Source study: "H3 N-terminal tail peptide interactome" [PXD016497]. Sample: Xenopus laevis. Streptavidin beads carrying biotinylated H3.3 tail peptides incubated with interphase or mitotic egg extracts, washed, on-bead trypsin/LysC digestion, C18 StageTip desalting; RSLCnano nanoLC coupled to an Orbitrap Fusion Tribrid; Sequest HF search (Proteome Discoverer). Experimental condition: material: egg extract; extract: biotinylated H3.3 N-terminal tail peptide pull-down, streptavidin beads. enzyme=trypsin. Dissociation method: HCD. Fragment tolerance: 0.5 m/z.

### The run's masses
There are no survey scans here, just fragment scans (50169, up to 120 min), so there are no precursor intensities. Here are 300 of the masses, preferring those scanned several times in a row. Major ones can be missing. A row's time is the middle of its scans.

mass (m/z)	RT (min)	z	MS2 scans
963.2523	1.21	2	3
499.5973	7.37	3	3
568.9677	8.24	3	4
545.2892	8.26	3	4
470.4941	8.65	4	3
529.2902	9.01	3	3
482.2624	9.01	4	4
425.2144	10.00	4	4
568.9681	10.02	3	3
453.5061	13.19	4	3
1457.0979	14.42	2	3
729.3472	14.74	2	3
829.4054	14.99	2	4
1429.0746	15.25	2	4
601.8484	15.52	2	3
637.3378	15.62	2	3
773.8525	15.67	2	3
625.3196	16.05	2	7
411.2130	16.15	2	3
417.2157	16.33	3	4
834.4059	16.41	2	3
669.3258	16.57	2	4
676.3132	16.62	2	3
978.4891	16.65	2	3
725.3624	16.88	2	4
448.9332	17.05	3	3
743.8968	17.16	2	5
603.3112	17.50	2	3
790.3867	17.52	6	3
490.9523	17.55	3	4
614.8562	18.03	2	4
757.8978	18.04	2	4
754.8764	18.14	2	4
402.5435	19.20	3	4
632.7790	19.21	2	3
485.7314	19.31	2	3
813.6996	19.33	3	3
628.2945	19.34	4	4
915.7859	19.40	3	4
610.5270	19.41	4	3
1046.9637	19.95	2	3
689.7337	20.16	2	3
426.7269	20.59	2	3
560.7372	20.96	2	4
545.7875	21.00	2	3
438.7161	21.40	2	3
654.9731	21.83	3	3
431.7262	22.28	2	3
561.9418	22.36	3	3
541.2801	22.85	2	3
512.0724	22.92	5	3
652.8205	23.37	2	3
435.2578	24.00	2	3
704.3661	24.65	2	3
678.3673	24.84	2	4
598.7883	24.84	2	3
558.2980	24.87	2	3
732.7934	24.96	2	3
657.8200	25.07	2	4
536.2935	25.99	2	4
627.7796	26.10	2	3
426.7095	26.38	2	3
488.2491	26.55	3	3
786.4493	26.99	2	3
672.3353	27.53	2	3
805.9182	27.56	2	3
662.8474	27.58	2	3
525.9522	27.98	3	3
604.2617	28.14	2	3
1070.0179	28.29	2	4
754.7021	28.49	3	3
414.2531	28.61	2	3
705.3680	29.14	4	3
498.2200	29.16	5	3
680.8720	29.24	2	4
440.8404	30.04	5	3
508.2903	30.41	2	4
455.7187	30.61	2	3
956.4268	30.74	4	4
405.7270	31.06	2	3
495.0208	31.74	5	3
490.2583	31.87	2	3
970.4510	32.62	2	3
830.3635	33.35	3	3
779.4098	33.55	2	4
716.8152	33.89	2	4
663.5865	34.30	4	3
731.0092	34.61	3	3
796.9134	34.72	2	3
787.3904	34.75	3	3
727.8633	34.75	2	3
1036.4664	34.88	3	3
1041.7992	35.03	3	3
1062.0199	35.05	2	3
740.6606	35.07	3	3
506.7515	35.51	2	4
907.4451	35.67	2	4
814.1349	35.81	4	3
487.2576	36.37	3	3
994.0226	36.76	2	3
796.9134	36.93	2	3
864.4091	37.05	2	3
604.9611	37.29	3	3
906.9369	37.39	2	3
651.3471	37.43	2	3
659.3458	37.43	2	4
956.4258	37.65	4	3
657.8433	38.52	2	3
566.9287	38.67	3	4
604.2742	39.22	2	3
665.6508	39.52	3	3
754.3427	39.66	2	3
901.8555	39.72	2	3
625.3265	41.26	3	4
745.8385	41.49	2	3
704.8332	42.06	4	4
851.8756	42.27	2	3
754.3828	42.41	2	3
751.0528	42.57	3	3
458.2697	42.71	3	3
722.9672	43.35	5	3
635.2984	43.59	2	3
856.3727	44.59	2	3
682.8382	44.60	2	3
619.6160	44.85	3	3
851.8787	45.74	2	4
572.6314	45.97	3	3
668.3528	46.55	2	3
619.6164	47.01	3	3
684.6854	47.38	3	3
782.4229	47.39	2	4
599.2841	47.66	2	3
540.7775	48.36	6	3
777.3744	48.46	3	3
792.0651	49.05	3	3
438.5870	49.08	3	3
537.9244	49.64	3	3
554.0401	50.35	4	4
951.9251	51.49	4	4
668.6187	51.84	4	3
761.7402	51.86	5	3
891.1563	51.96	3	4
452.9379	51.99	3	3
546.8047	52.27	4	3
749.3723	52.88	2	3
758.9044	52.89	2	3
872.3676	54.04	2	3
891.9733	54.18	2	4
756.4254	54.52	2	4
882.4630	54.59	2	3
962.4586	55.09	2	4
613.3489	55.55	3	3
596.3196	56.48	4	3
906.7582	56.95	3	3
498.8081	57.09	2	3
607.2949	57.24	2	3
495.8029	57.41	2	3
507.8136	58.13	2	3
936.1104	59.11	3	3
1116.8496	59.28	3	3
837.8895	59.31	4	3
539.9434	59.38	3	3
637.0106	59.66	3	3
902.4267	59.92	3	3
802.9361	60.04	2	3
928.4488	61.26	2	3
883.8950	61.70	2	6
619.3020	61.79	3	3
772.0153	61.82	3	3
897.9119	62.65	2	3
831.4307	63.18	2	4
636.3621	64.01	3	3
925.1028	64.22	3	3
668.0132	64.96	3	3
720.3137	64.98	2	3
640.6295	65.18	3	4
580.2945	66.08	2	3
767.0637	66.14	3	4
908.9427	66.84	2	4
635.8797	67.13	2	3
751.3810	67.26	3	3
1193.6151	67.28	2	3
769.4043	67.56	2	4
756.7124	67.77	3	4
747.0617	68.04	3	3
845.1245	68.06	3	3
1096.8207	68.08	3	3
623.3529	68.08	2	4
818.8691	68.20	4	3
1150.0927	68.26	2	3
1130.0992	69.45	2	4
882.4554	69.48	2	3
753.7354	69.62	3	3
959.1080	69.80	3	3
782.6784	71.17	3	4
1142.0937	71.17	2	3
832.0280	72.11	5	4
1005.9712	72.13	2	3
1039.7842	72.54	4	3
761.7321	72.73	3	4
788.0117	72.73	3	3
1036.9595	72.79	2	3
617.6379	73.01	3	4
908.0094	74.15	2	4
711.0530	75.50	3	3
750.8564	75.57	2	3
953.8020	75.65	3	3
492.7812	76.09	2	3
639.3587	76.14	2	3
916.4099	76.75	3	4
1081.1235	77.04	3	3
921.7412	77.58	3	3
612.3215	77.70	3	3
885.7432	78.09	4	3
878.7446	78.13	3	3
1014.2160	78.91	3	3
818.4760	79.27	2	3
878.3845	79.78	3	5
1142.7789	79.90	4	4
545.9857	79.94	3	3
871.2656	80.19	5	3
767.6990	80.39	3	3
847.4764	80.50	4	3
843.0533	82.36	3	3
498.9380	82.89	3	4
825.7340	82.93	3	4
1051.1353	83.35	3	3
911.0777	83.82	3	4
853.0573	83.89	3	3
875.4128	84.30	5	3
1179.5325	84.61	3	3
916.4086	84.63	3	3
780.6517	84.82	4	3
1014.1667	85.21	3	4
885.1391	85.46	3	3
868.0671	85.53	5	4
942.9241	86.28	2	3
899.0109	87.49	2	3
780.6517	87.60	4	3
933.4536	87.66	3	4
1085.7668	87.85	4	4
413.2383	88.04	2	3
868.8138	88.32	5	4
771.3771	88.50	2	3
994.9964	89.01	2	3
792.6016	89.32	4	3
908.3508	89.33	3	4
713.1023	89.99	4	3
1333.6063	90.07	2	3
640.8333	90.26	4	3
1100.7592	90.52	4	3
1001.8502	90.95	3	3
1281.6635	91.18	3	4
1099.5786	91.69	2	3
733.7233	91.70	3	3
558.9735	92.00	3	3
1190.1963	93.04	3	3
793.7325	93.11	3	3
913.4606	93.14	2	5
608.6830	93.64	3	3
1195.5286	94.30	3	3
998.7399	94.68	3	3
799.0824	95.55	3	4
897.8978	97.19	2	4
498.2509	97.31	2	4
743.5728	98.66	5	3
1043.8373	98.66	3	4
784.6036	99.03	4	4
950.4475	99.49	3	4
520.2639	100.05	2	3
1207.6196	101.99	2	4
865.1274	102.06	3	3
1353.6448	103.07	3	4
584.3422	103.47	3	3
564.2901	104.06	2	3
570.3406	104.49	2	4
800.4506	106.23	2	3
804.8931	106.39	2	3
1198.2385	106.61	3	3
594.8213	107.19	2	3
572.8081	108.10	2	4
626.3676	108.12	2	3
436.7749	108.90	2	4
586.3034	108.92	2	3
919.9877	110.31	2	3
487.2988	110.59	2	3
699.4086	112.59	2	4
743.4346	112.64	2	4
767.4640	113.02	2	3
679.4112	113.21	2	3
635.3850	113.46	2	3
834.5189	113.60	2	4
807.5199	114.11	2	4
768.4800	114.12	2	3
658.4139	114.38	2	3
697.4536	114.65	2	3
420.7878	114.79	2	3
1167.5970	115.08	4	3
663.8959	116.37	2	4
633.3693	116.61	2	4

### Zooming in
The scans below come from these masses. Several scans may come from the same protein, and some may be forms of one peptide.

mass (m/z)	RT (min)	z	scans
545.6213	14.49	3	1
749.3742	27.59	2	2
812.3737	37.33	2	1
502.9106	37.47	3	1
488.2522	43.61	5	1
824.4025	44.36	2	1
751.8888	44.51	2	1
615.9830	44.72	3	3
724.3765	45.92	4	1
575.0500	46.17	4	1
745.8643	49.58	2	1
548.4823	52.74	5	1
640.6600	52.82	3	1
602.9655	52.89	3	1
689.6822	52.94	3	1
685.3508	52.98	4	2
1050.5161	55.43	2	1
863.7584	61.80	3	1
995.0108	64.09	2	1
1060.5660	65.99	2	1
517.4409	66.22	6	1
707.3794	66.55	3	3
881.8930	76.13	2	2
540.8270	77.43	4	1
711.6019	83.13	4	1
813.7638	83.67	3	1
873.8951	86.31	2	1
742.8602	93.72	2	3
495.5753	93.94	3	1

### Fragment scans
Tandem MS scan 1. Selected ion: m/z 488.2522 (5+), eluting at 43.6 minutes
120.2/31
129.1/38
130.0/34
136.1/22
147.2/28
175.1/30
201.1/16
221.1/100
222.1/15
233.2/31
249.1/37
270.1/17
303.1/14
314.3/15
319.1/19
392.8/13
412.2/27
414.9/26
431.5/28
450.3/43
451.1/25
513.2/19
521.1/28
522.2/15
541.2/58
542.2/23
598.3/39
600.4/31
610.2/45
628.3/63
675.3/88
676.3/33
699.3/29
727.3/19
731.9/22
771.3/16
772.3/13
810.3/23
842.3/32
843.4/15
Sequence: RLAAESVTFIGPDTHAIHAMGDK
Confidence: 99%
Source protein: Propionyl-CoA carboxylase alpha chain, mitochondrial (pcca.L, A0A1L8HH71)
Fragment ions:
| m/z | ion |
|---|---|
| 147.2 | y1 +K |
| 319.1 | y3 +GD |
| 450.3 | y4 +M |
| 521.1 | y5 +A |
| 771.3 | y7 +IH |
| 842.3 | y8 +A |
| 598.3 | y11(2+) +DTH |
| 431.5 | y12(3+) +P |
| 675.3 | y13(2+) +G |
| 731.9 | y14(2+) +I |
| 270.1 | b2 +RL |
| 412.2 | b4 +AA |
| 541.2 | b5 +E |
| 628.3 | b6 +S |
| 727.3 | b7 +V |
| 414.9 | b8(2+) +T |
| 810.3 | b8-H2O |
| 129.1 | a1 or y1-H2O |
| 120.2 | F immonium |
| 542.2 | b5 iso1 |
| 843.4 | y8 iso1 |

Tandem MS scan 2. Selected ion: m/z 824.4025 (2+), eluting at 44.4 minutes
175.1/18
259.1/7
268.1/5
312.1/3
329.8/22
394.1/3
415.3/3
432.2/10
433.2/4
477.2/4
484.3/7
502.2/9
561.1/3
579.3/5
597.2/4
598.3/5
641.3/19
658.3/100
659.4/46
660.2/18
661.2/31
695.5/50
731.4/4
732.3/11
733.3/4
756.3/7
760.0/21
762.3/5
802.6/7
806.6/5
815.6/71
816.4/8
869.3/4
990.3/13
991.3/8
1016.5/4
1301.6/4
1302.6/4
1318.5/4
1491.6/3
Sequence: EEAPSTFLDPETRR
Confidence: 99%
Source protein: Propionyl-CoA carboxylase alpha chain, mitochondrial (pcca.L, A0A1L8HH71)
Fragment ions:
| m/z | ion |
|---|---|
| 175.1 | y1 +R |
| 432.2 | y3 +TR |
| 658.3 | y5 +PE |
| 1318.5 | y11 |
| 695.5 | y12(2+) +A |
| 760.0 | y13(2+) +E |
| 259.1 | b2 +EE |
| 762.3 | b7 |
| 990.3 | b9 +LD |
| 415.3 | y3-NH3 |
| 641.3 | y5-NH3 |
| 756.3 | y6-NH3 |
| 1016.5 | y8-NH3 |
| 1301.6 | y11-NH3 |
| 312.1 | b3-H2O |
| 597.2 | b6-H2O |
| 815.6 | prec-H2O(2+) |
| 659.4 | y5 iso1 |
| 991.3 | b9 iso1 |

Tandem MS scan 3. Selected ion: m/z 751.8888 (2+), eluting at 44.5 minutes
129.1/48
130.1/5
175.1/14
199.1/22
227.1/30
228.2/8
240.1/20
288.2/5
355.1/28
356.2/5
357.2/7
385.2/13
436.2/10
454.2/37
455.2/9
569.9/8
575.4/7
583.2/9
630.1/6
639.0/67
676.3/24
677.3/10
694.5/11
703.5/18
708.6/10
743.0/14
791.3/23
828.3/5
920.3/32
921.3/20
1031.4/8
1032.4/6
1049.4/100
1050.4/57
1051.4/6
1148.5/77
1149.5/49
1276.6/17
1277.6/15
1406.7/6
Sequence: PEKVEEDTSSILR
Confidence: 99%
Source protein: Propionyl-CoA carboxylase alpha chain, mitochondrial (pcca.L, A0A1L8HH71)
Fragment ions:
| m/z | ion |
|---|---|
| 175.1 | y1 +R |
| 288.2 | y2 +L |
| 575.4 | y5 +SSI |
| 676.3 | y6 +T |
| 791.3 | y7 +D |
| 920.3 | y8 +E |
| 1049.4 | y9 +E |
| 1148.5 | y10 +V |
| 1276.6 | y11 +K |
| 639.0 | y11(2+) |
| 703.5 | y12(2+) +E |
| 227.1 | b2 +PE |
| 355.1 | b3 +K |
| 454.2 | b4 +V |
| 583.2 | b5 +E |
| 1031.4 | y9-H2O |
| 694.5 | y12-H2O(2+) |
| 436.2 | b4-H2O |
| 199.1 | a2 |
| 743.0 | prec-H2O(2+) |
| 356.2 | b3 iso1 |
| 455.2 | b4 iso1 |
| 677.3 | y6 iso1 |
| 921.3 | y8 iso1 |
| 1050.4 | y9 iso1 |
| 1149.5 | y10 iso1 |
| 1277.6 | y11 iso1 |

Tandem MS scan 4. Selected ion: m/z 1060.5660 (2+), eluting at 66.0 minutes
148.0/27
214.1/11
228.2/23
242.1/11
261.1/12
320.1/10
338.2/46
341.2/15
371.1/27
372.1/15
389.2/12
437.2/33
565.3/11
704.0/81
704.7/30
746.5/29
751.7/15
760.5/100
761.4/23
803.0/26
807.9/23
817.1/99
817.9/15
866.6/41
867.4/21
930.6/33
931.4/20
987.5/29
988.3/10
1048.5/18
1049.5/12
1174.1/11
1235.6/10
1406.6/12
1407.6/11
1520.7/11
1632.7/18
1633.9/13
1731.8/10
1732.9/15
Sequence: SLHVKPGETVGEGDLLVQLE
Confidence: 99%
Source protein: Propionyl-CoA carboxylase alpha chain, mitochondrial (pcca.L, A0A1L8HH71)
Fragment ions:
| m/z | ion |
|---|---|
| 148.0 | y1 +E |
| 261.1 | y2 +L |
| 389.2 | y3 +Q |
| 338.2 | b3 +SLH |
| 437.2 | b4 +V |
| 565.3 | b5 +K |
| 1048.5 | b10 |
| 1406.6 | b14 |
| 704.0 | b14(2+) |
| 760.5 | b15(2+) +L |
| 1632.7 | b16 +L |
| 817.1 | b16(2+) |
| 1731.8 | b17 +V |
| 866.6 | b17(2+) |
| 930.6 | b18(2+) +Q |
| 371.1 | y3-H2O |
| 320.1 | b3-H2O |
| 1049.5 | b10 iso1 |
| 1407.6 | b14 iso1 |
| 1633.9 | b16 iso1 |

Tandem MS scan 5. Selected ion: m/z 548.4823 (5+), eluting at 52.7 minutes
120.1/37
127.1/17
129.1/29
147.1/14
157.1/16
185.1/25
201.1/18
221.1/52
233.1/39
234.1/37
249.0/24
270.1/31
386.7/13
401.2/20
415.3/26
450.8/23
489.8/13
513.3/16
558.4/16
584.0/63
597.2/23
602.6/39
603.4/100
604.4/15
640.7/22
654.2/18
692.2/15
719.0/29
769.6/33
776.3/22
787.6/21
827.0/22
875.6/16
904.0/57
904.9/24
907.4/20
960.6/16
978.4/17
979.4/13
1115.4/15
Sequence: LAAESVTFIGPDTHAIHAMGDKIESK
Confidence: 99%
Source protein: Propionyl-CoA carboxylase alpha chain, mitochondrial (pcca.L, A0A1L8HH71)
Fragment ions:
| m/z | ion |
|---|---|
| 147.1 | y1 +K |
| 234.1 | y2 +S |
| 604.4 | y5 +KIE |
| 776.3 | y7 +GD |
| 907.4 | y8 +M |
| 978.4 | y9 +A |
| 489.8 | y9(2+) |
| 1115.4 | y10 +H |
| 558.4 | y10(2+) |
| 719.0 | y13(2+) +HAI |
| 769.6 | y14(2+) +T |
| 513.3 | y14(3+) |
| 827.0 | y15(2+) +D |
| 875.6 | y16(2+) +P |
| 584.0 | y16(3+) |
| 904.0 | y17(2+) +G |
| 603.4 | y17(3+) |
| 960.6 | y18(2+) +I |
| 640.7 | y18(3+) |
| 185.1 | b2 +LA |
| 654.2 | b7-H2O |
| 157.1 | a2 |
| 120.1 | F immonium |
| 979.4 | y9 iso1 |

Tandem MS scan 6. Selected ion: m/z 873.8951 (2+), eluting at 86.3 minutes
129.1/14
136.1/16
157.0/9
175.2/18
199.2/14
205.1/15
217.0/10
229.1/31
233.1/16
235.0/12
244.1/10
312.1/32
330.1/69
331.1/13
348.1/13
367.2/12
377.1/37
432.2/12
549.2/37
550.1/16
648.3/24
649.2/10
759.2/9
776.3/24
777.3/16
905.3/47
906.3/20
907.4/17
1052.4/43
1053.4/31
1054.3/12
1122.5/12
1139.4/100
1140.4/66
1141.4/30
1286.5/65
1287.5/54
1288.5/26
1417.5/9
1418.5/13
Sequence: IDTMFSFEQVGDAMR
Confidence: 99%
Source protein: Enoyl reductase (ER) domain-containing protein (XELAEV_18043844mg, A0A974BXQ3)
Fragment ions:
| m/z | ion |
|---|---|
| 175.2 | y1 +R |
| 377.1 | y3 +AM |
| 549.2 | y5 +GD |
| 648.3 | y6 +V |
| 776.3 | y7 +Q |
| 905.3 | y8 +E |
| 1052.4 | y9 +F |
| 1139.4 | y10 +S |
| 1286.5 | y11 +F |
| 1417.5 | y12 +M |
| 229.1 | b2 +ID |
| 330.1 | b3 +T |
| 157.0 | y1-H2O |
| 759.2 | y7-NH3 |
| 1122.5 | y10-NH3 |
| 312.1 | b3-H2O |
| 550.1 | y5 iso1 |
| 649.2 | y6 iso1 |
| 906.3 | y8 iso1 |
| 1053.4 | y9 iso1 |
| 1140.4 | y10 iso1 |
| 1287.5 | y11 iso1 |

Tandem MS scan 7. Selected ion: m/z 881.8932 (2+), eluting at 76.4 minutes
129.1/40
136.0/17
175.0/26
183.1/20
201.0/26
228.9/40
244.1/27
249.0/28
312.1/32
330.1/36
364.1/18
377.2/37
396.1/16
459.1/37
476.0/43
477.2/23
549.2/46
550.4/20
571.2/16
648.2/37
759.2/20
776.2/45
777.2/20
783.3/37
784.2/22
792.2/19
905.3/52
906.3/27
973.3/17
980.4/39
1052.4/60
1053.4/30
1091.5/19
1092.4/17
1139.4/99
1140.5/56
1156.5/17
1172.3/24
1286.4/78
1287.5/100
Relative to scan 6, this peptide measures about 16.00 Da heavier. The peaks in common include that scan's y3, y5, y6, y7, y8, y9, y10 and y11.
Sequence: IDTM(+15.99)FSFEQVGDAMR
Confidence: 99%
Source protein: Enoyl reductase (ER) domain-containing protein (XELAEV_18043844mg, A0A974BXQ3)
Fragment ions:
| m/z | ion |
|---|---|
| 175.0 | y1 +R |
| 377.2 | y3 +AM |
| 549.2 | y5 +GD |
| 648.2 | y6 +V |
| 776.2 | y7 +Q |
| 905.3 | y8 +E |
| 1052.4 | y9 +F |
| 1139.4 | y10 +S |
| 1286.4 | y11 +F |
| 330.1 | b3 +IDT |
| 477.2 | b4 +M(+15.99) |
| 759.2 | y7-NH3 |
| 312.1 | b3-H2O |
| 459.1 | b4-H2O |
| 201.0 | a2 |
| 550.4 | y5 iso1 |
| 777.2 | y7 iso1 |
| 906.3 | y8 iso1 |
| 1053.4 | y9 iso1 |
| 1140.5 | y10 iso1 |

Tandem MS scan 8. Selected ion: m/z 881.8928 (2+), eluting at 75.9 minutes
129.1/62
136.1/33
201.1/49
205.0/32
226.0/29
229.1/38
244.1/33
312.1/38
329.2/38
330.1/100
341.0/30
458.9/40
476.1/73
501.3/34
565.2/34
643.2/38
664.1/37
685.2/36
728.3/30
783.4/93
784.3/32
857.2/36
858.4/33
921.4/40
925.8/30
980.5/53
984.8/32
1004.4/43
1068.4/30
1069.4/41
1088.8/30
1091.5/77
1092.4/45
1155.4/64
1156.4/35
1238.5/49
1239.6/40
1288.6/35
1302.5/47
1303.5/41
Against scan 6, the neutral mass is about 16.00 Da heavier. Shared peaks include that scan's b2 and b3. Shifted by that mass: scan 6's y5 to 565.2, y8 to 921.4, y9 to 1068.4, y10 to 1155.4, y11 to 1302.5.
Sequence: IDTMFSFEQVGDAM(+15.99)R
Confidence: 99%
Source protein: Enoyl reductase (ER) domain-containing protein (XELAEV_18043844mg, A0A974BXQ3)
Fragment ions:
| m/z | ion |
|---|---|
| 565.2 | y5 |
| 921.4 | y8 +EQV |
| 1068.4 | y9 +F |
| 1155.4 | y10 +S |
| 1302.5 | y11 +F |
| 229.1 | b2 +ID |
| 330.1 | b3 +T |
| 312.1 | b3-H2O |
| 201.1 | a2 |
| 1156.4 | y10 iso1 |
| 1303.5 | y11 iso1 |

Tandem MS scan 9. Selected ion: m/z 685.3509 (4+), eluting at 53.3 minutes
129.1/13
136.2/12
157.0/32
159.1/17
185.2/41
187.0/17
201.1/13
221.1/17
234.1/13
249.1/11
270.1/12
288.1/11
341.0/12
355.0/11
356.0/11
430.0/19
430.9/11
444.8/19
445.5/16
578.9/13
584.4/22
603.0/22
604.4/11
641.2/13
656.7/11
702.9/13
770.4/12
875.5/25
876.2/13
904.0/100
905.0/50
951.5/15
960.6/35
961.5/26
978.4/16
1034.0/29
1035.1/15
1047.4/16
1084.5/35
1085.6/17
Same neutral mass as scan 5, in a different charge state. Recurring here: scan 5's b2, y2, y5, y9, y16(2+), y17(2+) and y18(2+).
Sequence: LAAESVTFIGPDTHAIHAMGDKIESK
Confidence: 90%
Source protein: Propionyl-CoA carboxylase alpha chain, mitochondrial (pcca.L, A0A1L8HH71)
Fragment ions:
| m/z | ion |
|---|---|
| 234.1 | y2 +SK |
| 604.4 | y5 +KIE |
| 978.4 | y9 |
| 875.5 | y16(2+) |
| 904.0 | y17(2+) +G |
| 960.6 | y18(2+) +I |
| 1034.0 | y19(2+) +F |
| 1084.5 | y20(2+) +T |
| 185.2 | b2 +LA |
| 129.1 | y1-H2O |
| 951.5 | y18-H2O(2+) |
| 157.0 | a2 |

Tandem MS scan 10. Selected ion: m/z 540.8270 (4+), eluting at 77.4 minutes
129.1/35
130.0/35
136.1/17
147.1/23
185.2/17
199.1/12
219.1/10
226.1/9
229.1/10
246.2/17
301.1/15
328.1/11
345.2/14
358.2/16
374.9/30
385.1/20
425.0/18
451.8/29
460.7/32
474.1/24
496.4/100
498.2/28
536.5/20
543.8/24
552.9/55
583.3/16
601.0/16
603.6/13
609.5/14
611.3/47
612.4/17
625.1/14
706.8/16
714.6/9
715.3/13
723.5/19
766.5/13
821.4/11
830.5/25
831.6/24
Sequence: RLDLIHTAALLLDKNNLVK
Confidence: 99%
Source protein: U5 small nuclear ribonucleoprotein 200 kDa helicase (snrnp200.S, A0A1L8GS40)
Fragment ions:
| m/z | ion |
|---|---|
| 147.1 | y1 +K |
| 246.2 | y2 +V |
| 715.3 | y6 |
| 358.2 | y6(2+) |
| 830.5 | y7 +D |
| 706.8 | y13(2+) |
| 498.2 | b4 |
| 611.3 | b5 +I |
| 374.9 | b6(2+) +H |
| 460.7 | b8(2+) +TA |
| 496.4 | b9(2+) +A |
| 552.9 | b10(2+) +L |
| 609.5 | b11(2+) +L |
| 723.5 | b13(2+) +LD |
| 766.5 | y14-H2O(2+) |
| 543.8 | b10-H2O(2+) |
| 714.6 | b13-H2O(2+) |
| 129.1 | a1 |
| 821.4 | a7 |
| 536.5 | prec-H2O(4+) |
| 612.4 | b5 iso1 |

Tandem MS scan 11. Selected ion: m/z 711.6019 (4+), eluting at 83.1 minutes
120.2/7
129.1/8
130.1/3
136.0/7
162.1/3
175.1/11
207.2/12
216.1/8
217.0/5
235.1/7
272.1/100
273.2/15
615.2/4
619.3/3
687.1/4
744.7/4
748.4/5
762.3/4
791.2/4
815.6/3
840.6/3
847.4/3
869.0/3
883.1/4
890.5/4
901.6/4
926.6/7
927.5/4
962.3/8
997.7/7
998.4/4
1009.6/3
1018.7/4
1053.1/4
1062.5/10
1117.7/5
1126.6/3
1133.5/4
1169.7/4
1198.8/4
Sequence: FSSQEAASSFGDDRLLIEKFIDDPR
Confidence: 90%
Source protein: Propionyl-CoA carboxylase alpha chain, mitochondrial (pcca.L, A0A1L8HH71)
Fragment ions:
| m/z | ion |
|---|---|
| 175.1 | y1 +R |
| 272.1 | y2 +P |
| 615.2 | y5 +IDD |
| 762.3 | y6 +F |
| 890.5 | y7 +K |
| 815.6 | y13(2+) |
| 901.6 | y15(2+) +GD |
| 1018.7 | y17(2+) +SF |
| 235.1 | b2 +FS |
| 1009.6 | y17-H2O(2+) |
| 1053.1 | y18-H2O(2+) |
| 847.4 | b16-H2O(2+) |
| 207.2 | a2 |

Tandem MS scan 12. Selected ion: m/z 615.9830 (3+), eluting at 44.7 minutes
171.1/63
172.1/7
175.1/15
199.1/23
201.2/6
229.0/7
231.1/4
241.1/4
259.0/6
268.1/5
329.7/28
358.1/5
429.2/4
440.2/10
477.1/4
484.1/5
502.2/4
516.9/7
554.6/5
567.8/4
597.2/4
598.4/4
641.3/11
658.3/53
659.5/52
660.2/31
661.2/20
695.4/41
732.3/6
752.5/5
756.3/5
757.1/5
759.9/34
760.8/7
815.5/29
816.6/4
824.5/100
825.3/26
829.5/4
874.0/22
Against scan 2, this peptide measures about 198.14 Da heavier. The peaks in common include scan 2's y1, y5, y12(2+) and y13(2+).
Sequence: VVEEAPSTFLDPETRR
Confidence: 99%
Source protein: Propionyl-CoA carboxylase alpha chain, mitochondrial (pcca.L, A0A1L8HH71)
Fragment ions:
| m/z | ion |
|---|---|
| 175.1 | y1 +R |
| 658.3 | y5 |
| 329.7 | y5(2+) |
| 567.8 | y9(2+) |
| 659.5 | y11(2+) +PS |
| 695.4 | y12(2+) +A |
| 759.9 | y13(2+) +E |
| 824.5 | y14(2+) +E |
| 874.0 | y15(2+) +V |
| 199.1 | b2 +VV |
| 641.3 | y5-NH3 |
| 756.3 | y6-NH3 |
| 815.5 | y14-H2O(2+) |
| 171.1 | a2 |
| 440.2 | y11(3+) or b4-NH3 |

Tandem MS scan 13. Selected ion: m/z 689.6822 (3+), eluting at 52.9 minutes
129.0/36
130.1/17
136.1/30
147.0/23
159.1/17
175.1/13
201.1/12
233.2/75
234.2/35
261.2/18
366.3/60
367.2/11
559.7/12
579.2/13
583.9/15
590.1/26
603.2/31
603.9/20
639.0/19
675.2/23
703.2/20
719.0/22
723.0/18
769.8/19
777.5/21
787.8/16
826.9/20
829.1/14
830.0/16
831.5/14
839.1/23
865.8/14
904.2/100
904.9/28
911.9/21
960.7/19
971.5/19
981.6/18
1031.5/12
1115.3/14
Relative to scan 5, the neutral mass is about 671.35 Da lighter. Recurring here: that scan's y1, y10, y13(2+), y14(2+), y15(2+), y16(3+) and y17(2+).
Sequence: FIGPDTHAIHAMGDKIESK
Confidence: 99%
Source protein: Propionyl-CoA carboxylase alpha chain, mitochondrial (pcca.L, A0A1L8HH71)
Fragment ions:
| m/z | ion |
|---|---|
| 147.0 | y1 +K |
| 1115.3 | y10 |
| 719.0 | y13(2+) +HAI |
| 769.8 | y14(2+) +T |
| 826.9 | y15(2+) +D |
| 583.9 | y16(3+) +P |
| 904.2 | y17(2+) +G |
| 261.2 | b2 +FI |
| 839.1 | b8 |
| 675.2 | b13(2+) |
| 129.0 | y1-H2O |
| 233.2 | a2 |
| 603.2 | y17(3+) or a6 |
| 960.7 | b18(2+) or y18(2+) |

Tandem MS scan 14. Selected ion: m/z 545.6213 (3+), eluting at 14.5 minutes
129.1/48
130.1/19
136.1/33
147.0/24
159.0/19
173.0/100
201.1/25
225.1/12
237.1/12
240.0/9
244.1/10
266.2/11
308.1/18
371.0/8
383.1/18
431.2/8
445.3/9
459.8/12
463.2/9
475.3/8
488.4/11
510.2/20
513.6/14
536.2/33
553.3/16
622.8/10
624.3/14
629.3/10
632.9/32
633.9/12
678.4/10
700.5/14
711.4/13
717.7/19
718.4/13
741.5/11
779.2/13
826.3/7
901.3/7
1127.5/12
Sequence: TVAVHSDVDSAAVHVK
Confidence: 99%
Source protein: Propionyl-CoA carboxylase alpha chain, mitochondrial (pcca.L, A0A1L8HH71)
Fragment ions:
| m/z | ion |
|---|---|
| 147.0 | y1 +K |
| 383.1 | y3 +HV |
| 553.3 | y5 +AV |
| 624.3 | y6 +A |
| 711.4 | y7 +S |
| 826.3 | y8 +D |
| 1127.5 | y11 +SDV |
| 632.9 | y12(2+) +H |
| 717.7 | y14(2+) +AV |
| 201.1 | b2 +TV |
| 371.0 | b4 +AV |
| 129.1 | y1-H2O |
| 536.2 | y5-NH3 |
| 173.0 | a2 |
| 244.1 | a3 |
| 463.2 | y9(2+) or b9(2+) |

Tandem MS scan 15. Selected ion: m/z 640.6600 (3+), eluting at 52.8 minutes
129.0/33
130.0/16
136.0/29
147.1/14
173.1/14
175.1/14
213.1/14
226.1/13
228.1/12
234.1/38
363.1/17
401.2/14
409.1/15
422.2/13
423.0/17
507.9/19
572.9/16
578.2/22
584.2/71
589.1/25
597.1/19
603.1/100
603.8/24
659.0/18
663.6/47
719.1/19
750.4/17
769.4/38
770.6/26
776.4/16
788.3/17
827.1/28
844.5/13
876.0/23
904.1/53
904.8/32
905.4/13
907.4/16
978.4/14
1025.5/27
Against scan 13, the neutral mass is about 147.07 Da lighter. Recurring here: that scan's y1, y14(2+), y15(2+), y16(3+) and y17(2+).
Sequence: IGPDTHAIHAMGDKIESK
Confidence: 99%
Source protein: Propionyl-CoA carboxylase alpha chain, mitochondrial (pcca.L, A0A1L8HH71)
Fragment ions:
| m/z | ion |
|---|---|
| 147.1 | y1 +K |
| 234.1 | y2 +S |
| 363.1 | y3 +E |
| 776.4 | y7 |
| 907.4 | y8 +M |
| 978.4 | y9 +A |
| 769.4 | y14(2+) |
| 827.1 | y15(2+) +D |
| 584.2 | y16(3+) +P |
| 904.1 | y17(2+) +G |
| 603.1 | y17(3+) |
| 572.9 | b11(2+) |
| 659.0 | b13(2+) +GD |
| 129.0 | y1-H2O |
| 719.1 | y13(2+) or y6 |

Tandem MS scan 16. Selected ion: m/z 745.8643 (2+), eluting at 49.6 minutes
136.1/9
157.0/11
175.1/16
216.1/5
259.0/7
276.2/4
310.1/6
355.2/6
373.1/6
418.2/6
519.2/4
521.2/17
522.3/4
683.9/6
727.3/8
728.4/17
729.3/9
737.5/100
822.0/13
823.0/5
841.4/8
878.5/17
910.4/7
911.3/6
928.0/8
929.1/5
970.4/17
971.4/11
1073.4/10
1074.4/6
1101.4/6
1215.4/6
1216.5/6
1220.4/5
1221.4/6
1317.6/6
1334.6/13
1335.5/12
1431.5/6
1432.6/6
Sequence: RNFYFLEMNTR
Confidence: 99%
Source protein: Propionyl-CoA carboxylase alpha chain, mitochondrial (pcca.L, A0A1L8HH71)
Fragment ions:
| m/z | ion |
|---|---|
| 175.1 | y1 +R |
| 276.2 | y2 +T |
| 521.2 | y4 +MN |
| 910.4 | y7 +FLE |
| 1073.4 | y8 +Y |
| 1220.4 | y9 +F |
| 1334.6 | y10 +N |
| 418.2 | b3 +RNF |
| 728.4 | b5 +YF |
| 841.4 | b6 +L |
| 970.4 | b7 +E |
| 1101.4 | b8 +M |
| 1215.4 | b9 +N |
| 157.0 | y1-H2O |
| 259.0 | y2-NH3 |
| 373.1 | y3-NH3 |
| 1317.6 | y10-NH3 |
| 136.1 | Y immonium |
| 522.3 | y4 iso1 |
| 729.3 | b5 iso1 |
| 971.4 | b7 iso1 |
| 1074.4 | y8 iso1 |
| 1335.5 | y10 iso1 |

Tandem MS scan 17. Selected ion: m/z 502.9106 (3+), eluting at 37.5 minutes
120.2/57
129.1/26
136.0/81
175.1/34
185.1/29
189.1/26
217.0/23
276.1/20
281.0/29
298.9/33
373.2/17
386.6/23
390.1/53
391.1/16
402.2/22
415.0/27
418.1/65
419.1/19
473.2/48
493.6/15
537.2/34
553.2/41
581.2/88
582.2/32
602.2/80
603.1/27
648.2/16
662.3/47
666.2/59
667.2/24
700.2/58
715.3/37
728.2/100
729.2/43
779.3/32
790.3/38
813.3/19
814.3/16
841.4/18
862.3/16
Against scan 16, this peptide measures about 16.00 Da heavier. Recurring here: scan 16's b3, b5, b6, y1 and y2. Moved by the same mass: that scan's y4 to 537.2.
Sequence: RNFYFLEM(+15.99)NTR
Confidence: 99%
Source protein: Propionyl-CoA carboxylase alpha chain, mitochondrial (pcca.L, A0A1L8HH71)
Fragment ions:
| m/z | ion |
|---|---|
| 175.1 | y1 +R |
| 276.1 | y2 +T |
| 537.2 | y4 +M(+15.99)N |
| 666.2 | y5 +E |
| 779.3 | y6 +L |
| 418.1 | b3 +RNF |
| 581.2 | b4 +Y |
| 728.2 | b5 +F |
| 841.4 | b6 +L |
| 373.2 | y3-NH3 |
| 648.2 | y5-H2O |
| 129.1 | a1 |
| 390.1 | y3 or a3 |
| 120.2 | F immonium |
| 136.0 | Y immonium |
| 419.1 | b3 iso1 |
| 582.2 | b4 iso1 |
| 667.2 | y5 iso1 |
| 729.2 | b5 iso1 |

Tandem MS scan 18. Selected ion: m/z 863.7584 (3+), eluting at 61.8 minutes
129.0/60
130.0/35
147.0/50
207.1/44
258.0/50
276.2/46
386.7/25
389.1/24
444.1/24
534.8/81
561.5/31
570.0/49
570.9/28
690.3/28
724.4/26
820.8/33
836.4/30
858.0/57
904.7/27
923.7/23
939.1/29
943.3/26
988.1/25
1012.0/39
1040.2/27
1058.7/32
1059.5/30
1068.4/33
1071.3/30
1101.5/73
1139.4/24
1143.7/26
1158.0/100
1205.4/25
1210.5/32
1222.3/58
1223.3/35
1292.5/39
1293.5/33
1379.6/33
Sequence: EGFRFSSQEAASSFGDDRLLIEK
Confidence: 99%
Source protein: Propionyl-CoA carboxylase alpha chain, mitochondrial (pcca.L, A0A1L8HH71)
Fragment ions:
| m/z | ion |
|---|---|
| 147.0 | y1 +K |
| 276.2 | y2 +E |
| 389.1 | y3 +I |
| 386.7 | y6(2+) +RLL |
| 444.1 | y7(2+) +D |
| 1058.7 | y9 +GD |
| 1205.4 | y10 +F |
| 1292.5 | y11 +S |
| 1379.6 | y12 +S |
| 690.3 | y12(2+) |
| 820.8 | y22(3+) |
| 724.4 | b6 |
| 939.1 | b8 +SQ |
| 1068.4 | b9 +E |
| 534.8 | b9(2+) |
| 1139.4 | b10 +A |
| 1210.5 | b11 +A |
| 988.1 | b18(2+) |
| 1101.5 | b20(2+) +LL |
| 1158.0 | b21(2+) +I |
| 1222.3 | b22(2+) +E |
| 129.0 | y1-H2O |
| 858.0 | prec-H2O(3+) |
| 1293.5 | y11 iso1 |

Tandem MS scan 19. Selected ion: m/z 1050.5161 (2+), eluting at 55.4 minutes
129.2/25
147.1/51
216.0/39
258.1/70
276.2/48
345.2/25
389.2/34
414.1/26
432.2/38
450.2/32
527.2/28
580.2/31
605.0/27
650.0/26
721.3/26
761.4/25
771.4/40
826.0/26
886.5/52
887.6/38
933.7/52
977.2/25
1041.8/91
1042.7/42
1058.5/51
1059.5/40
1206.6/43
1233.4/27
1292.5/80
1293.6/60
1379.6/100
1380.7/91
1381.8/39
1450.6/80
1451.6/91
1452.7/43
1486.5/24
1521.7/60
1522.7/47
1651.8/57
Compared with scan 18, this peptide measures about 489.24 Da lighter. The peaks in common include scan 18's y1, y2, y3, y9, y11 and y12. Moved by the same mass: scan 18's b8 to 450.2 (b4 here), b10 to 650.0 (b6 here), b11 to 721.3 (b7 here).
Sequence: FSSQEAASSFGDDRLLIEK
Confidence: 99%
Source protein: Propionyl-CoA carboxylase alpha chain, mitochondrial (pcca.L, A0A1L8HH71)
Fragment ions:
| m/z | ion |
|---|---|
| 147.1 | y1 +K |
| 276.2 | y2 +E |
| 389.2 | y3 +I |
| 771.4 | y6 +RLL |
| 886.5 | y7 +D |
| 1058.5 | y9 +GD |
| 1292.5 | y11 +SF |
| 1379.6 | y12 +S |
| 1450.6 | y13 +A |
| 1521.7 | y14 +A |
| 761.4 | y14(2+) |
| 826.0 | y15(2+) +E |
| 933.7 | y17(2+) +SQ |
| 977.2 | y18(2+) +S |
| 450.2 | b4 |
| 650.0 | b6 +EA |
| 721.3 | b7 +A |
| 258.1 | y2-H2O |
| 432.2 | b4-H2O |
| 1041.8 | prec-H2O(2+) |
| 1059.5 | y9 iso1 |
| 1293.6 | y11 iso1 |
| 1380.7 | y12 iso1 |
| 1451.6 | y13 iso1 |
| 1522.7 | y14 iso1 |

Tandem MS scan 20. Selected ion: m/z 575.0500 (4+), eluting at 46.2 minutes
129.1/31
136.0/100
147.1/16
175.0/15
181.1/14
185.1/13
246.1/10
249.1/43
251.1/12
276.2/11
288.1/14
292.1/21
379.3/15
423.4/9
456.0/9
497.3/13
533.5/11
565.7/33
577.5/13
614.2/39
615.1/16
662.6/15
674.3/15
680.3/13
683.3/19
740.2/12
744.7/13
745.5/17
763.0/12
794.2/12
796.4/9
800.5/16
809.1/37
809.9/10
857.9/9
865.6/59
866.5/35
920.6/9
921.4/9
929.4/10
Sequence: YLYQLQETEKEDLIREAR
Confidence: 99%
Source protein: U5 small nuclear ribonucleoprotein 200 kDa helicase (snrnp200.S, A0A1L8GS40)
Fragment ions:
| m/z | ion |
|---|---|
| 175.0 | y1 +R |
| 246.1 | y2 +A |
| 379.3 | y6(2+) |
| 565.7 | y9(2+) +KED |
| 680.3 | y11(2+) +TE |
| 497.3 | y12(3+) +E |
| 809.1 | y13(2+) +Q |
| 865.6 | y14(2+) +L |
| 577.5 | y14(3+) |
| 929.4 | y15(2+) +Q |
| 921.4 | b7-NH3 |
| 249.1 | a2 |
| 920.6 | y15-H2O(2+) or b7-H2O |
| 136.0 | Y immonium |

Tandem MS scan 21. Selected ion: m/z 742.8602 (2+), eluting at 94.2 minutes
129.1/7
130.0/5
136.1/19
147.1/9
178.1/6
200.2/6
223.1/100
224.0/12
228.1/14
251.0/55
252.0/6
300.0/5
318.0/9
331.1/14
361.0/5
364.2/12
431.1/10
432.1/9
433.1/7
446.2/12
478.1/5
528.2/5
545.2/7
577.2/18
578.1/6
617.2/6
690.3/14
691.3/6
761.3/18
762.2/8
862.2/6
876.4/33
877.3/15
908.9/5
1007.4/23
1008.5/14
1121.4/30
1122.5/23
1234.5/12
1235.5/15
Sequence: SYLNMDAIMDAIK
Confidence: 99%
Source protein: Propionyl-CoA carboxylase alpha chain, mitochondrial (pcca.L, A0A1L8HH71)
Fragment ions:
| m/z | ion |
|---|---|
| 147.1 | y1 +K |
| 331.1 | y3 +AI |
| 446.2 | y4 +D |
| 577.2 | y5 +M |
| 690.3 | y6 +I |
| 761.3 | y7 +A |
| 876.4 | y8 +D |
| 1007.4 | y9 +M |
| 1121.4 | y10 +N |
| 1234.5 | y11 +L |
| 251.0 | b2 +SY |
| 364.2 | b3 +L |
| 478.1 | b4 +N |
| 129.1 | y1-H2O |
| 223.1 | a2 |
| 136.1 | Y immonium |
| 578.1 | y5 iso1 |
| 691.3 | y6 iso1 |
| 762.2 | y7 iso1 |
| 877.3 | y8 iso1 |
| 1008.5 | y9 iso1 |
| 1122.5 | y10 iso1 |

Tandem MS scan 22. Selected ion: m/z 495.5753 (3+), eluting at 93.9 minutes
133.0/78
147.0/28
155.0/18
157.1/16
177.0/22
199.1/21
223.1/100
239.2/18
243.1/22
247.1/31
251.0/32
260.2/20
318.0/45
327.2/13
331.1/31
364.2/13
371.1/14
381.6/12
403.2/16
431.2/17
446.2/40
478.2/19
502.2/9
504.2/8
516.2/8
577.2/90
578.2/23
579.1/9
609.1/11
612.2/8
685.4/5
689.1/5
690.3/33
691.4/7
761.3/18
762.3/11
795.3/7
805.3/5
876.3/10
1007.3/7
Same neutral mass as scan 21, in a different charge state and at about the same time. Shared peaks include scan 21's y1, y3, y4, y5, y6, y7, y8 and y9.
Sequence: SYLNMDAIMDAIK
Confidence: 99%
Source protein: Propionyl-CoA carboxylase alpha chain, mitochondrial (pcca.L, A0A1L8HH71)
Fragment ions:
| m/z | ion |
|---|---|
| 147.0 | y1 +K |
| 260.2 | y2 +I |
| 331.1 | y3 +A |
| 446.2 | y4 +D |
| 577.2 | y5 +M |
| 690.3 | y6 +I |
| 761.3 | y7 +A |
| 381.6 | y7(2+) |
| 876.3 | y8 +D |
| 1007.3 | y9 +M |
| 504.2 | y9(2+) |
| 251.0 | b2 +SY |
| 364.2 | b3 +L |
| 478.2 | b4 +N |
| 795.3 | b7 +MDA |
| 243.1 | y2-NH3 |
| 223.1 | a2 |
| 578.2 | y5 iso1 |
| 691.4 | y6 iso1 |
| 762.3 | y7 iso1 |

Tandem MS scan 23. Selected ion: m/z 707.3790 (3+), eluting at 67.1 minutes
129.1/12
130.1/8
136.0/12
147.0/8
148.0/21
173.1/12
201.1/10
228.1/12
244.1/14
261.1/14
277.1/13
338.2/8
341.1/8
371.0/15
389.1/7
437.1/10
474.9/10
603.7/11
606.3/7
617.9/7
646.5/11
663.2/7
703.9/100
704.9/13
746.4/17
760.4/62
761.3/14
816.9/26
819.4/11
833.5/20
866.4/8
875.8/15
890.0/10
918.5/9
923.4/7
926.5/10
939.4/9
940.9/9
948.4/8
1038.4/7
The same neutral mass as scan 4, in a different charge state. The peaks in common include that scan's b4, b14(2+), b15(2+), b16(2+), b17(2+), y1, y2 and y3.
Sequence: SLHVKPGETVGEGDLLVQLE
Confidence: 99%
Source protein: Propionyl-CoA carboxylase alpha chain, mitochondrial (pcca.L, A0A1L8HH71)
Fragment ions:
| m/z | ion |
|---|---|
| 148.0 | y1 +E |
| 261.1 | y2 +L |
| 389.1 | y3 +Q |
| 201.1 | b2 +SL |
| 338.2 | b3 +H |
| 437.1 | b4 +V |
| 617.9 | b12(2+) |
| 646.5 | b13(2+) +G |
| 703.9 | b14(2+) +D |
| 760.4 | b15(2+) +L |
| 816.9 | b16(2+) +L |
| 866.4 | b17(2+) +V |
| 833.5 | y16-H2O(2+) |
| 173.1 | a2 |

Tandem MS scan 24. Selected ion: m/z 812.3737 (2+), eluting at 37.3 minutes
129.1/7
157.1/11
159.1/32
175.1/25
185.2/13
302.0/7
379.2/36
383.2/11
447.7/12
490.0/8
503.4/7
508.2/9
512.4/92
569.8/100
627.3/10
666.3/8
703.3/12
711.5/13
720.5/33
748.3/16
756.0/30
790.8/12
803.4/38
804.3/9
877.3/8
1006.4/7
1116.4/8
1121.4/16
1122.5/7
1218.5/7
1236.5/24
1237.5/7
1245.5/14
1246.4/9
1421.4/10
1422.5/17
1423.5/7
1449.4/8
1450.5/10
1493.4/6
Sequence: IAWDDEETREGFR
Confidence: 99%
Source protein: Propionyl-CoA carboxylase alpha chain, mitochondrial (pcca.L, A0A1L8HH71)
Fragment ions:
| m/z | ion |
|---|---|
| 175.1 | y1 +R |
| 379.2 | y3 +GF |
| 508.2 | y4 +E |
| 383.2 | y6(2+) +TR |
| 447.7 | y7(2+) +E |
| 512.4 | y8(2+) +E |
| 569.8 | y9(2+) +D |
| 627.3 | y10(2+) +D |
| 720.5 | y11(2+) +W |
| 756.0 | y12(2+) +A |
| 185.2 | b2 +IA |
| 1116.4 | b9 |
| 1245.5 | b10 +E |
| 748.3 | y6-NH3 |
| 877.3 | y7-NH3 |
| 1006.4 | y8-NH3 |
| 503.4 | y8-H2O(2+) |
| 1121.4 | y9-NH3 |
| 1236.5 | y10-NH3 |
| 711.5 | y11-H2O(2+) |
| 157.1 | a2 or y1-H2O |
| 803.4 | prec-H2O(2+) |
| 159.1 | W immonium |
| 1122.5 | y9-NH3 iso1 |
| 1237.5 | y10-NH3 iso1 |
| 1246.4 | b10 iso1 |

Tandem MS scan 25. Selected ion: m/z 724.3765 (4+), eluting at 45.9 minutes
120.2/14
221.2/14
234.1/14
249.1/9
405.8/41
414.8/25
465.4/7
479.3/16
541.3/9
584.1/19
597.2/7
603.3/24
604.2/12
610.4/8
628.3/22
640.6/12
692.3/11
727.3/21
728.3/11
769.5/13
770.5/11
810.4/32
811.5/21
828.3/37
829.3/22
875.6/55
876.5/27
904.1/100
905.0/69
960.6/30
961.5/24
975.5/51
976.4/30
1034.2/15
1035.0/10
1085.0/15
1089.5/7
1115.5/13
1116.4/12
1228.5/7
Against scan 5, this peptide measures about 156.10 Da heavier. The peaks in common include that scan's y5, y10, y14(2+), y16(2+), y16(3+), y17(2+), y18(2+) and y18(3+).
Sequence: RLAAESVTFIGPDTHAIHAMGDKIESK
Confidence: 99%
Source protein: Propionyl-CoA carboxylase alpha chain, mitochondrial (pcca.L, A0A1L8HH71)
Fragment ions:
| m/z | ion |
|---|---|
| 234.1 | y2 +SK |
| 604.2 | y5 +KIE |
| 1115.5 | y10 |
| 1228.5 | y11 +I |
| 769.5 | y14(2+) +THA |
| 875.6 | y16(2+) +PD |
| 584.1 | y16(3+) |
| 904.1 | y17(2+) +G |
| 960.6 | y18(2+) +I |
| 640.6 | y18(3+) |
| 1034.2 | y19(2+) +F |
| 1085.0 | y20(2+) +T |
| 541.3 | b5 |
| 628.3 | b6 +S |
| 727.3 | b7 +V |
| 828.3 | b8 +T |
| 414.8 | b8(2+) |
| 975.5 | b9 +F |
| 810.4 | b8-H2O |
| 120.2 | F immonium |
| 728.3 | b7 iso1 |
| 811.5 | b8-H2O iso1 |
| 829.3 | b8 iso1 |
| 976.4 | b9 iso1 |
| 1116.4 | y10 iso1 |

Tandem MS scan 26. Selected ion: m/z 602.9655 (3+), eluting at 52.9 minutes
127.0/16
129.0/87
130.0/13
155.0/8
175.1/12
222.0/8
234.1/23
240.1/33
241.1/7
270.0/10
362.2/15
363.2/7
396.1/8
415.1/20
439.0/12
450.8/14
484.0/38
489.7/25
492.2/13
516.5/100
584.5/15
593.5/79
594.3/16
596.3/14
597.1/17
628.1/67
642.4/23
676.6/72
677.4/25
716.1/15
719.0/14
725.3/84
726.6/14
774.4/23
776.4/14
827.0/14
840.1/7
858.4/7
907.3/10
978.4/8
Against scan 15, this peptide measures about 113.08 Da lighter. Recurring here: scan 15's y2, y7, y8, y9 and y15(2+). Shifted by that mass, divided by the ion's charge: scan 15's b11(2+) to 516.5 (b10(2+) here).
Sequence: GPDTHAIHAMGDKIESK
Confidence: 99%
Source protein: Propionyl-CoA carboxylase alpha chain, mitochondrial (pcca.L, A0A1L8HH71)
Fragment ions:
| m/z | ion |
|---|---|
| 234.1 | y2 +SK |
| 776.4 | y7 |
| 907.3 | y8 +M |
| 978.4 | y9 +A |
| 489.7 | y9(2+) |
| 719.0 | y13(2+) |
| 827.0 | y15(2+) +DT |
| 155.0 | b2 +GP |
| 270.0 | b3 +D |
| 415.1 | b8(2+) |
| 450.8 | b9(2+) +A |
| 516.5 | b10(2+) +M |
| 129.0 | y1-H2O |
| 593.5 | b12-H2O(2+) |
| 127.0 | a2 |
| 597.1 | prec-H2O(3+) |

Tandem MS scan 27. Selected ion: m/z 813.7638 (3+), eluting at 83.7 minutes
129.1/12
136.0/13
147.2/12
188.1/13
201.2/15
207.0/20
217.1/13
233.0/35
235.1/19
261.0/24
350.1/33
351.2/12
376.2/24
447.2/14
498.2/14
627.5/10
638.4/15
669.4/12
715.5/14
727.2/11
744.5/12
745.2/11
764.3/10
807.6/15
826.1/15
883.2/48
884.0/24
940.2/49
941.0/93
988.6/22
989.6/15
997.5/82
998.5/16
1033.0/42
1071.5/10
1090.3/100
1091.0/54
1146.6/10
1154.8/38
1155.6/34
Sequence: MEDALDNYVIRGVTHNIPLLR
Confidence: 99%
Source protein: Propionyl-CoA carboxylase alpha chain, mitochondrial (pcca.L, A0A1L8HH71)
Fragment ions:
| m/z | ion |
|---|---|
| 201.2 | y3(2+) +LLR |
| 498.2 | y4 +P |
| 638.4 | y11(2+) |
| 744.5 | y13(2+) +VI |
| 826.1 | y14(2+) +Y |
| 883.2 | y15(2+) +N |
| 940.2 | y16(2+) +D |
| 627.5 | y16(3+) |
| 997.5 | y17(2+) +L |
| 1033.0 | y18(2+) +A |
| 1090.3 | y19(2+) +D |
| 727.2 | y19(3+) |
| 1154.8 | y20(2+) +E |
| 261.0 | b2 +ME |
| 376.2 | b3 +D |
| 447.2 | b4 +A |
| 233.0 | a2 |
| 1146.6 | b10-H2O or y20-NH3(2+) |
| 136.0 | Y immonium |

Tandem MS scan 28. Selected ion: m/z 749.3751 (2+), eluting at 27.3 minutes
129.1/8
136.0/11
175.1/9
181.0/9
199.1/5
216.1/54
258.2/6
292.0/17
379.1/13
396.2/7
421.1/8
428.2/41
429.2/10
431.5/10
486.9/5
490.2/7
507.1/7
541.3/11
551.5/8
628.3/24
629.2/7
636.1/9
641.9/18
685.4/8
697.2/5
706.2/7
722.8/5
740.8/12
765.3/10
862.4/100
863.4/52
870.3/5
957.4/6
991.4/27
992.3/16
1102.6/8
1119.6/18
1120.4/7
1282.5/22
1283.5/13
Sequence: SQYQEPHSLPGVR
Confidence: 99%
Source protein: Propionyl-CoA carboxylase alpha chain, mitochondrial (pcca.L, A0A1L8HH71)
Fragment ions:
| m/z | ion |
|---|---|
| 175.1 | y1 +R |
| 428.2 | y4 +PGV |
| 541.3 | y5 +L |
| 628.3 | y6 +S |
| 765.3 | y7 +H |
| 862.4 | y8 +P |
| 431.5 | y8(2+) |
| 991.4 | y9 +E |
| 1119.6 | y10 +Q |
| 1282.5 | y11 +Y |
| 641.9 | y11(2+) |
| 216.1 | b2 +SQ |
| 379.1 | b3 +Y |
| 507.1 | b4 +Q |
| 636.1 | b5 +E |
| 870.3 | b7 +PH |
| 957.4 | b8 +S |
| 1102.6 | y10-NH3 |
| 199.1 | b2-NH3 |
| 490.2 | b4-NH3 |
| 136.0 | Y immonium |
| 429.2 | y4 iso1 |
| 629.2 | y6 iso1 |
| 863.4 | y8 iso1 |
| 992.3 | y9 iso1 |
| 1120.4 | y10 iso1 |
| 1283.5 | y11 iso1 |

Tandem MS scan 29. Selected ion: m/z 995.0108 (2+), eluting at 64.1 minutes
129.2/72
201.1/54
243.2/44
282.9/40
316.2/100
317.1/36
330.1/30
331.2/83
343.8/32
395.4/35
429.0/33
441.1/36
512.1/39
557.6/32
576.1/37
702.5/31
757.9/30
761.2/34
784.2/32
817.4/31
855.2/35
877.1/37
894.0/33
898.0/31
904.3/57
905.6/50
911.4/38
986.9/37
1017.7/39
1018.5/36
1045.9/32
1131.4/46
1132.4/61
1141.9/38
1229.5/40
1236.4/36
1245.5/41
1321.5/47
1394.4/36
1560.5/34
Sequence: SLDITSQLNLSTEQQPSK
Confidence: 90%
Source protein: SCY1-like protein 2 isoform X1 (scyl2.L, A0A8J1MK90)
Fragment ions:
| m/z | ion |
|---|---|
| 331.2 | y3 +PSK |
| 817.4 | y7 |
| 904.3 | y8 +S |
| 1017.7 | y9 +L |
| 1131.4 | y10 +N |
| 1560.5 | y14 |
| 201.1 | b2 +SL |
| 316.2 | b3 +D |
| 129.2 | y1-H2O |

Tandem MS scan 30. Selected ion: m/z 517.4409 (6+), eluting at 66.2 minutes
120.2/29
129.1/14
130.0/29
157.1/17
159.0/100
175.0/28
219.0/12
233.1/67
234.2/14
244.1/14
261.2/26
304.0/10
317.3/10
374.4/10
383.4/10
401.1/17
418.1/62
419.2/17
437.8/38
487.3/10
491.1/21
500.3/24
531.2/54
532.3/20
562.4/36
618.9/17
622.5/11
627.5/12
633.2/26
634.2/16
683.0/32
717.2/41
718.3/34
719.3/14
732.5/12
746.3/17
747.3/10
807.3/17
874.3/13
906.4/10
Sequence: FIDDPRHIEIQVLADKHGNALWLNER
Confidence: 90%
Source protein: Propionyl-CoA carboxylase alpha chain, mitochondrial (pcca.L, A0A1L8HH71)
Fragment ions:
| m/z | ion |
|---|---|
| 175.0 | y1 +R |
| 304.0 | y2 +E |
| 418.1 | y3 +N |
| 531.2 | y4 +L |
| 717.2 | y5 +W |
| 261.2 | b2 +FI |
| 491.1 | b4 +DD |
| 562.4 | b9(2+) |
| 618.9 | b10(2+) +I |
| 683.0 | b11(2+) +Q |
| 732.5 | b12(2+) +V |
| 157.1 | y1-H2O |
| 401.1 | y3-NH3 |
| 233.1 | a2 |
| 159.0 | W immonium |
| 419.2 | y3 iso1 |
| 532.3 | y4 iso1 |

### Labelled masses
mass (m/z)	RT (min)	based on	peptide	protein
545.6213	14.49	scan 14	TVAVHSDVDSAAVHVK	pcca.L
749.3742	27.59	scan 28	SQYQEPHSLPGVR	pcca.L
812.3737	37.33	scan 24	IAWDDEETREGFR	pcca.L
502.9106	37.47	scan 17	RNFYFLEM(+15.99)NTR	pcca.L
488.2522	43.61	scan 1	RLAAESVTFIGPDTHAIHAMGDK	pcca.L
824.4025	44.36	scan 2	EEAPSTFLDPETRR	pcca.L
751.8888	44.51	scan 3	PEKVEEDTSSILR	pcca.L
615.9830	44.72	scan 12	VVEEAPSTFLDPETRR	pcca.L
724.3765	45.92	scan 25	RLAAESVTFIGPDTHAIHAMGDKIESK	pcca.L
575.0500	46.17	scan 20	YLYQLQETEKEDLIREAR	snrnp200.S
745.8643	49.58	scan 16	RNFYFLEMNTR	pcca.L
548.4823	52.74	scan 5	LAAESVTFIGPDTHAIHAMGDKIESK	pcca.L
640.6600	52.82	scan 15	IGPDTHAIHAMGDKIESK	pcca.L
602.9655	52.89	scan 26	GPDTHAIHAMGDKIESK	pcca.L
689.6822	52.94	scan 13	FIGPDTHAIHAMGDKIESK	pcca.L
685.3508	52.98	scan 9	LAAESVTFIGPDTHAIHAMGDKIESK	pcca.L
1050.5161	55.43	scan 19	FSSQEAASSFGDDRLLIEK	pcca.L
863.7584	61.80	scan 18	EGFRFSSQEAASSFGDDRLLIEK	pcca.L
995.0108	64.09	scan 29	SLDITSQLNLSTEQQPSK	scyl2.L
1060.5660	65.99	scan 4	SLHVKPGETVGEGDLLVQLE	pcca.L
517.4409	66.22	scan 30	FIDDPRHIEIQVLADKHGNALWLNER	pcca.L
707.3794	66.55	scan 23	SLHVKPGETVGEGDLLVQLE	pcca.L
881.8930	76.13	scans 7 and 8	IDTM(+15.99)FSFEQVGDAMR	Enoyl reductase (ER) domain-containing protein (A0A974BXQ3)
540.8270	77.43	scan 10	RLDLIHTAALLLDKNNLVK	snrnp200.S
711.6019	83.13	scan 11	FSSQEAASSFGDDRLLIEKFIDDPR	pcca.L
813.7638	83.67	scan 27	MEDALDNYVIRGVTHNIPLLR	pcca.L
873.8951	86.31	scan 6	IDTMFSFEQVGDAMR	Enoyl reductase (ER) domain-containing protein (A0A974BXQ3)
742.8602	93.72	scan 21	SYLNMDAIMDAIK	pcca.L
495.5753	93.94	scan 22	SYLNMDAIMDAIK	pcca.L

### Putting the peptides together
- Scans 1, 2, 3, 4, 5, 9, 11, 12, 13, 14, 15, 16, 17, 18, 19, 21, 22, 23, 24, 25, 26, 27, 28 and 30: 20 peptides of Propionyl-CoA carboxylase alpha chain, mitochondrial (pcca.L, A0A1L8HH71). These scans cover residues 85-100, 116-128, 151-177, 227-284, 295-310, 339-349, 414-426, 462-482, 647-659 and 705-724 of its 724 residues.
- Scans 10 and 20: 2 peptides of U5 small nuclear ribonucleoprotein 200 kDa helicase (snrnp200.S, A0A1L8GS40). These scans cover residues 359-376 and 952-970 of its 2135 residues.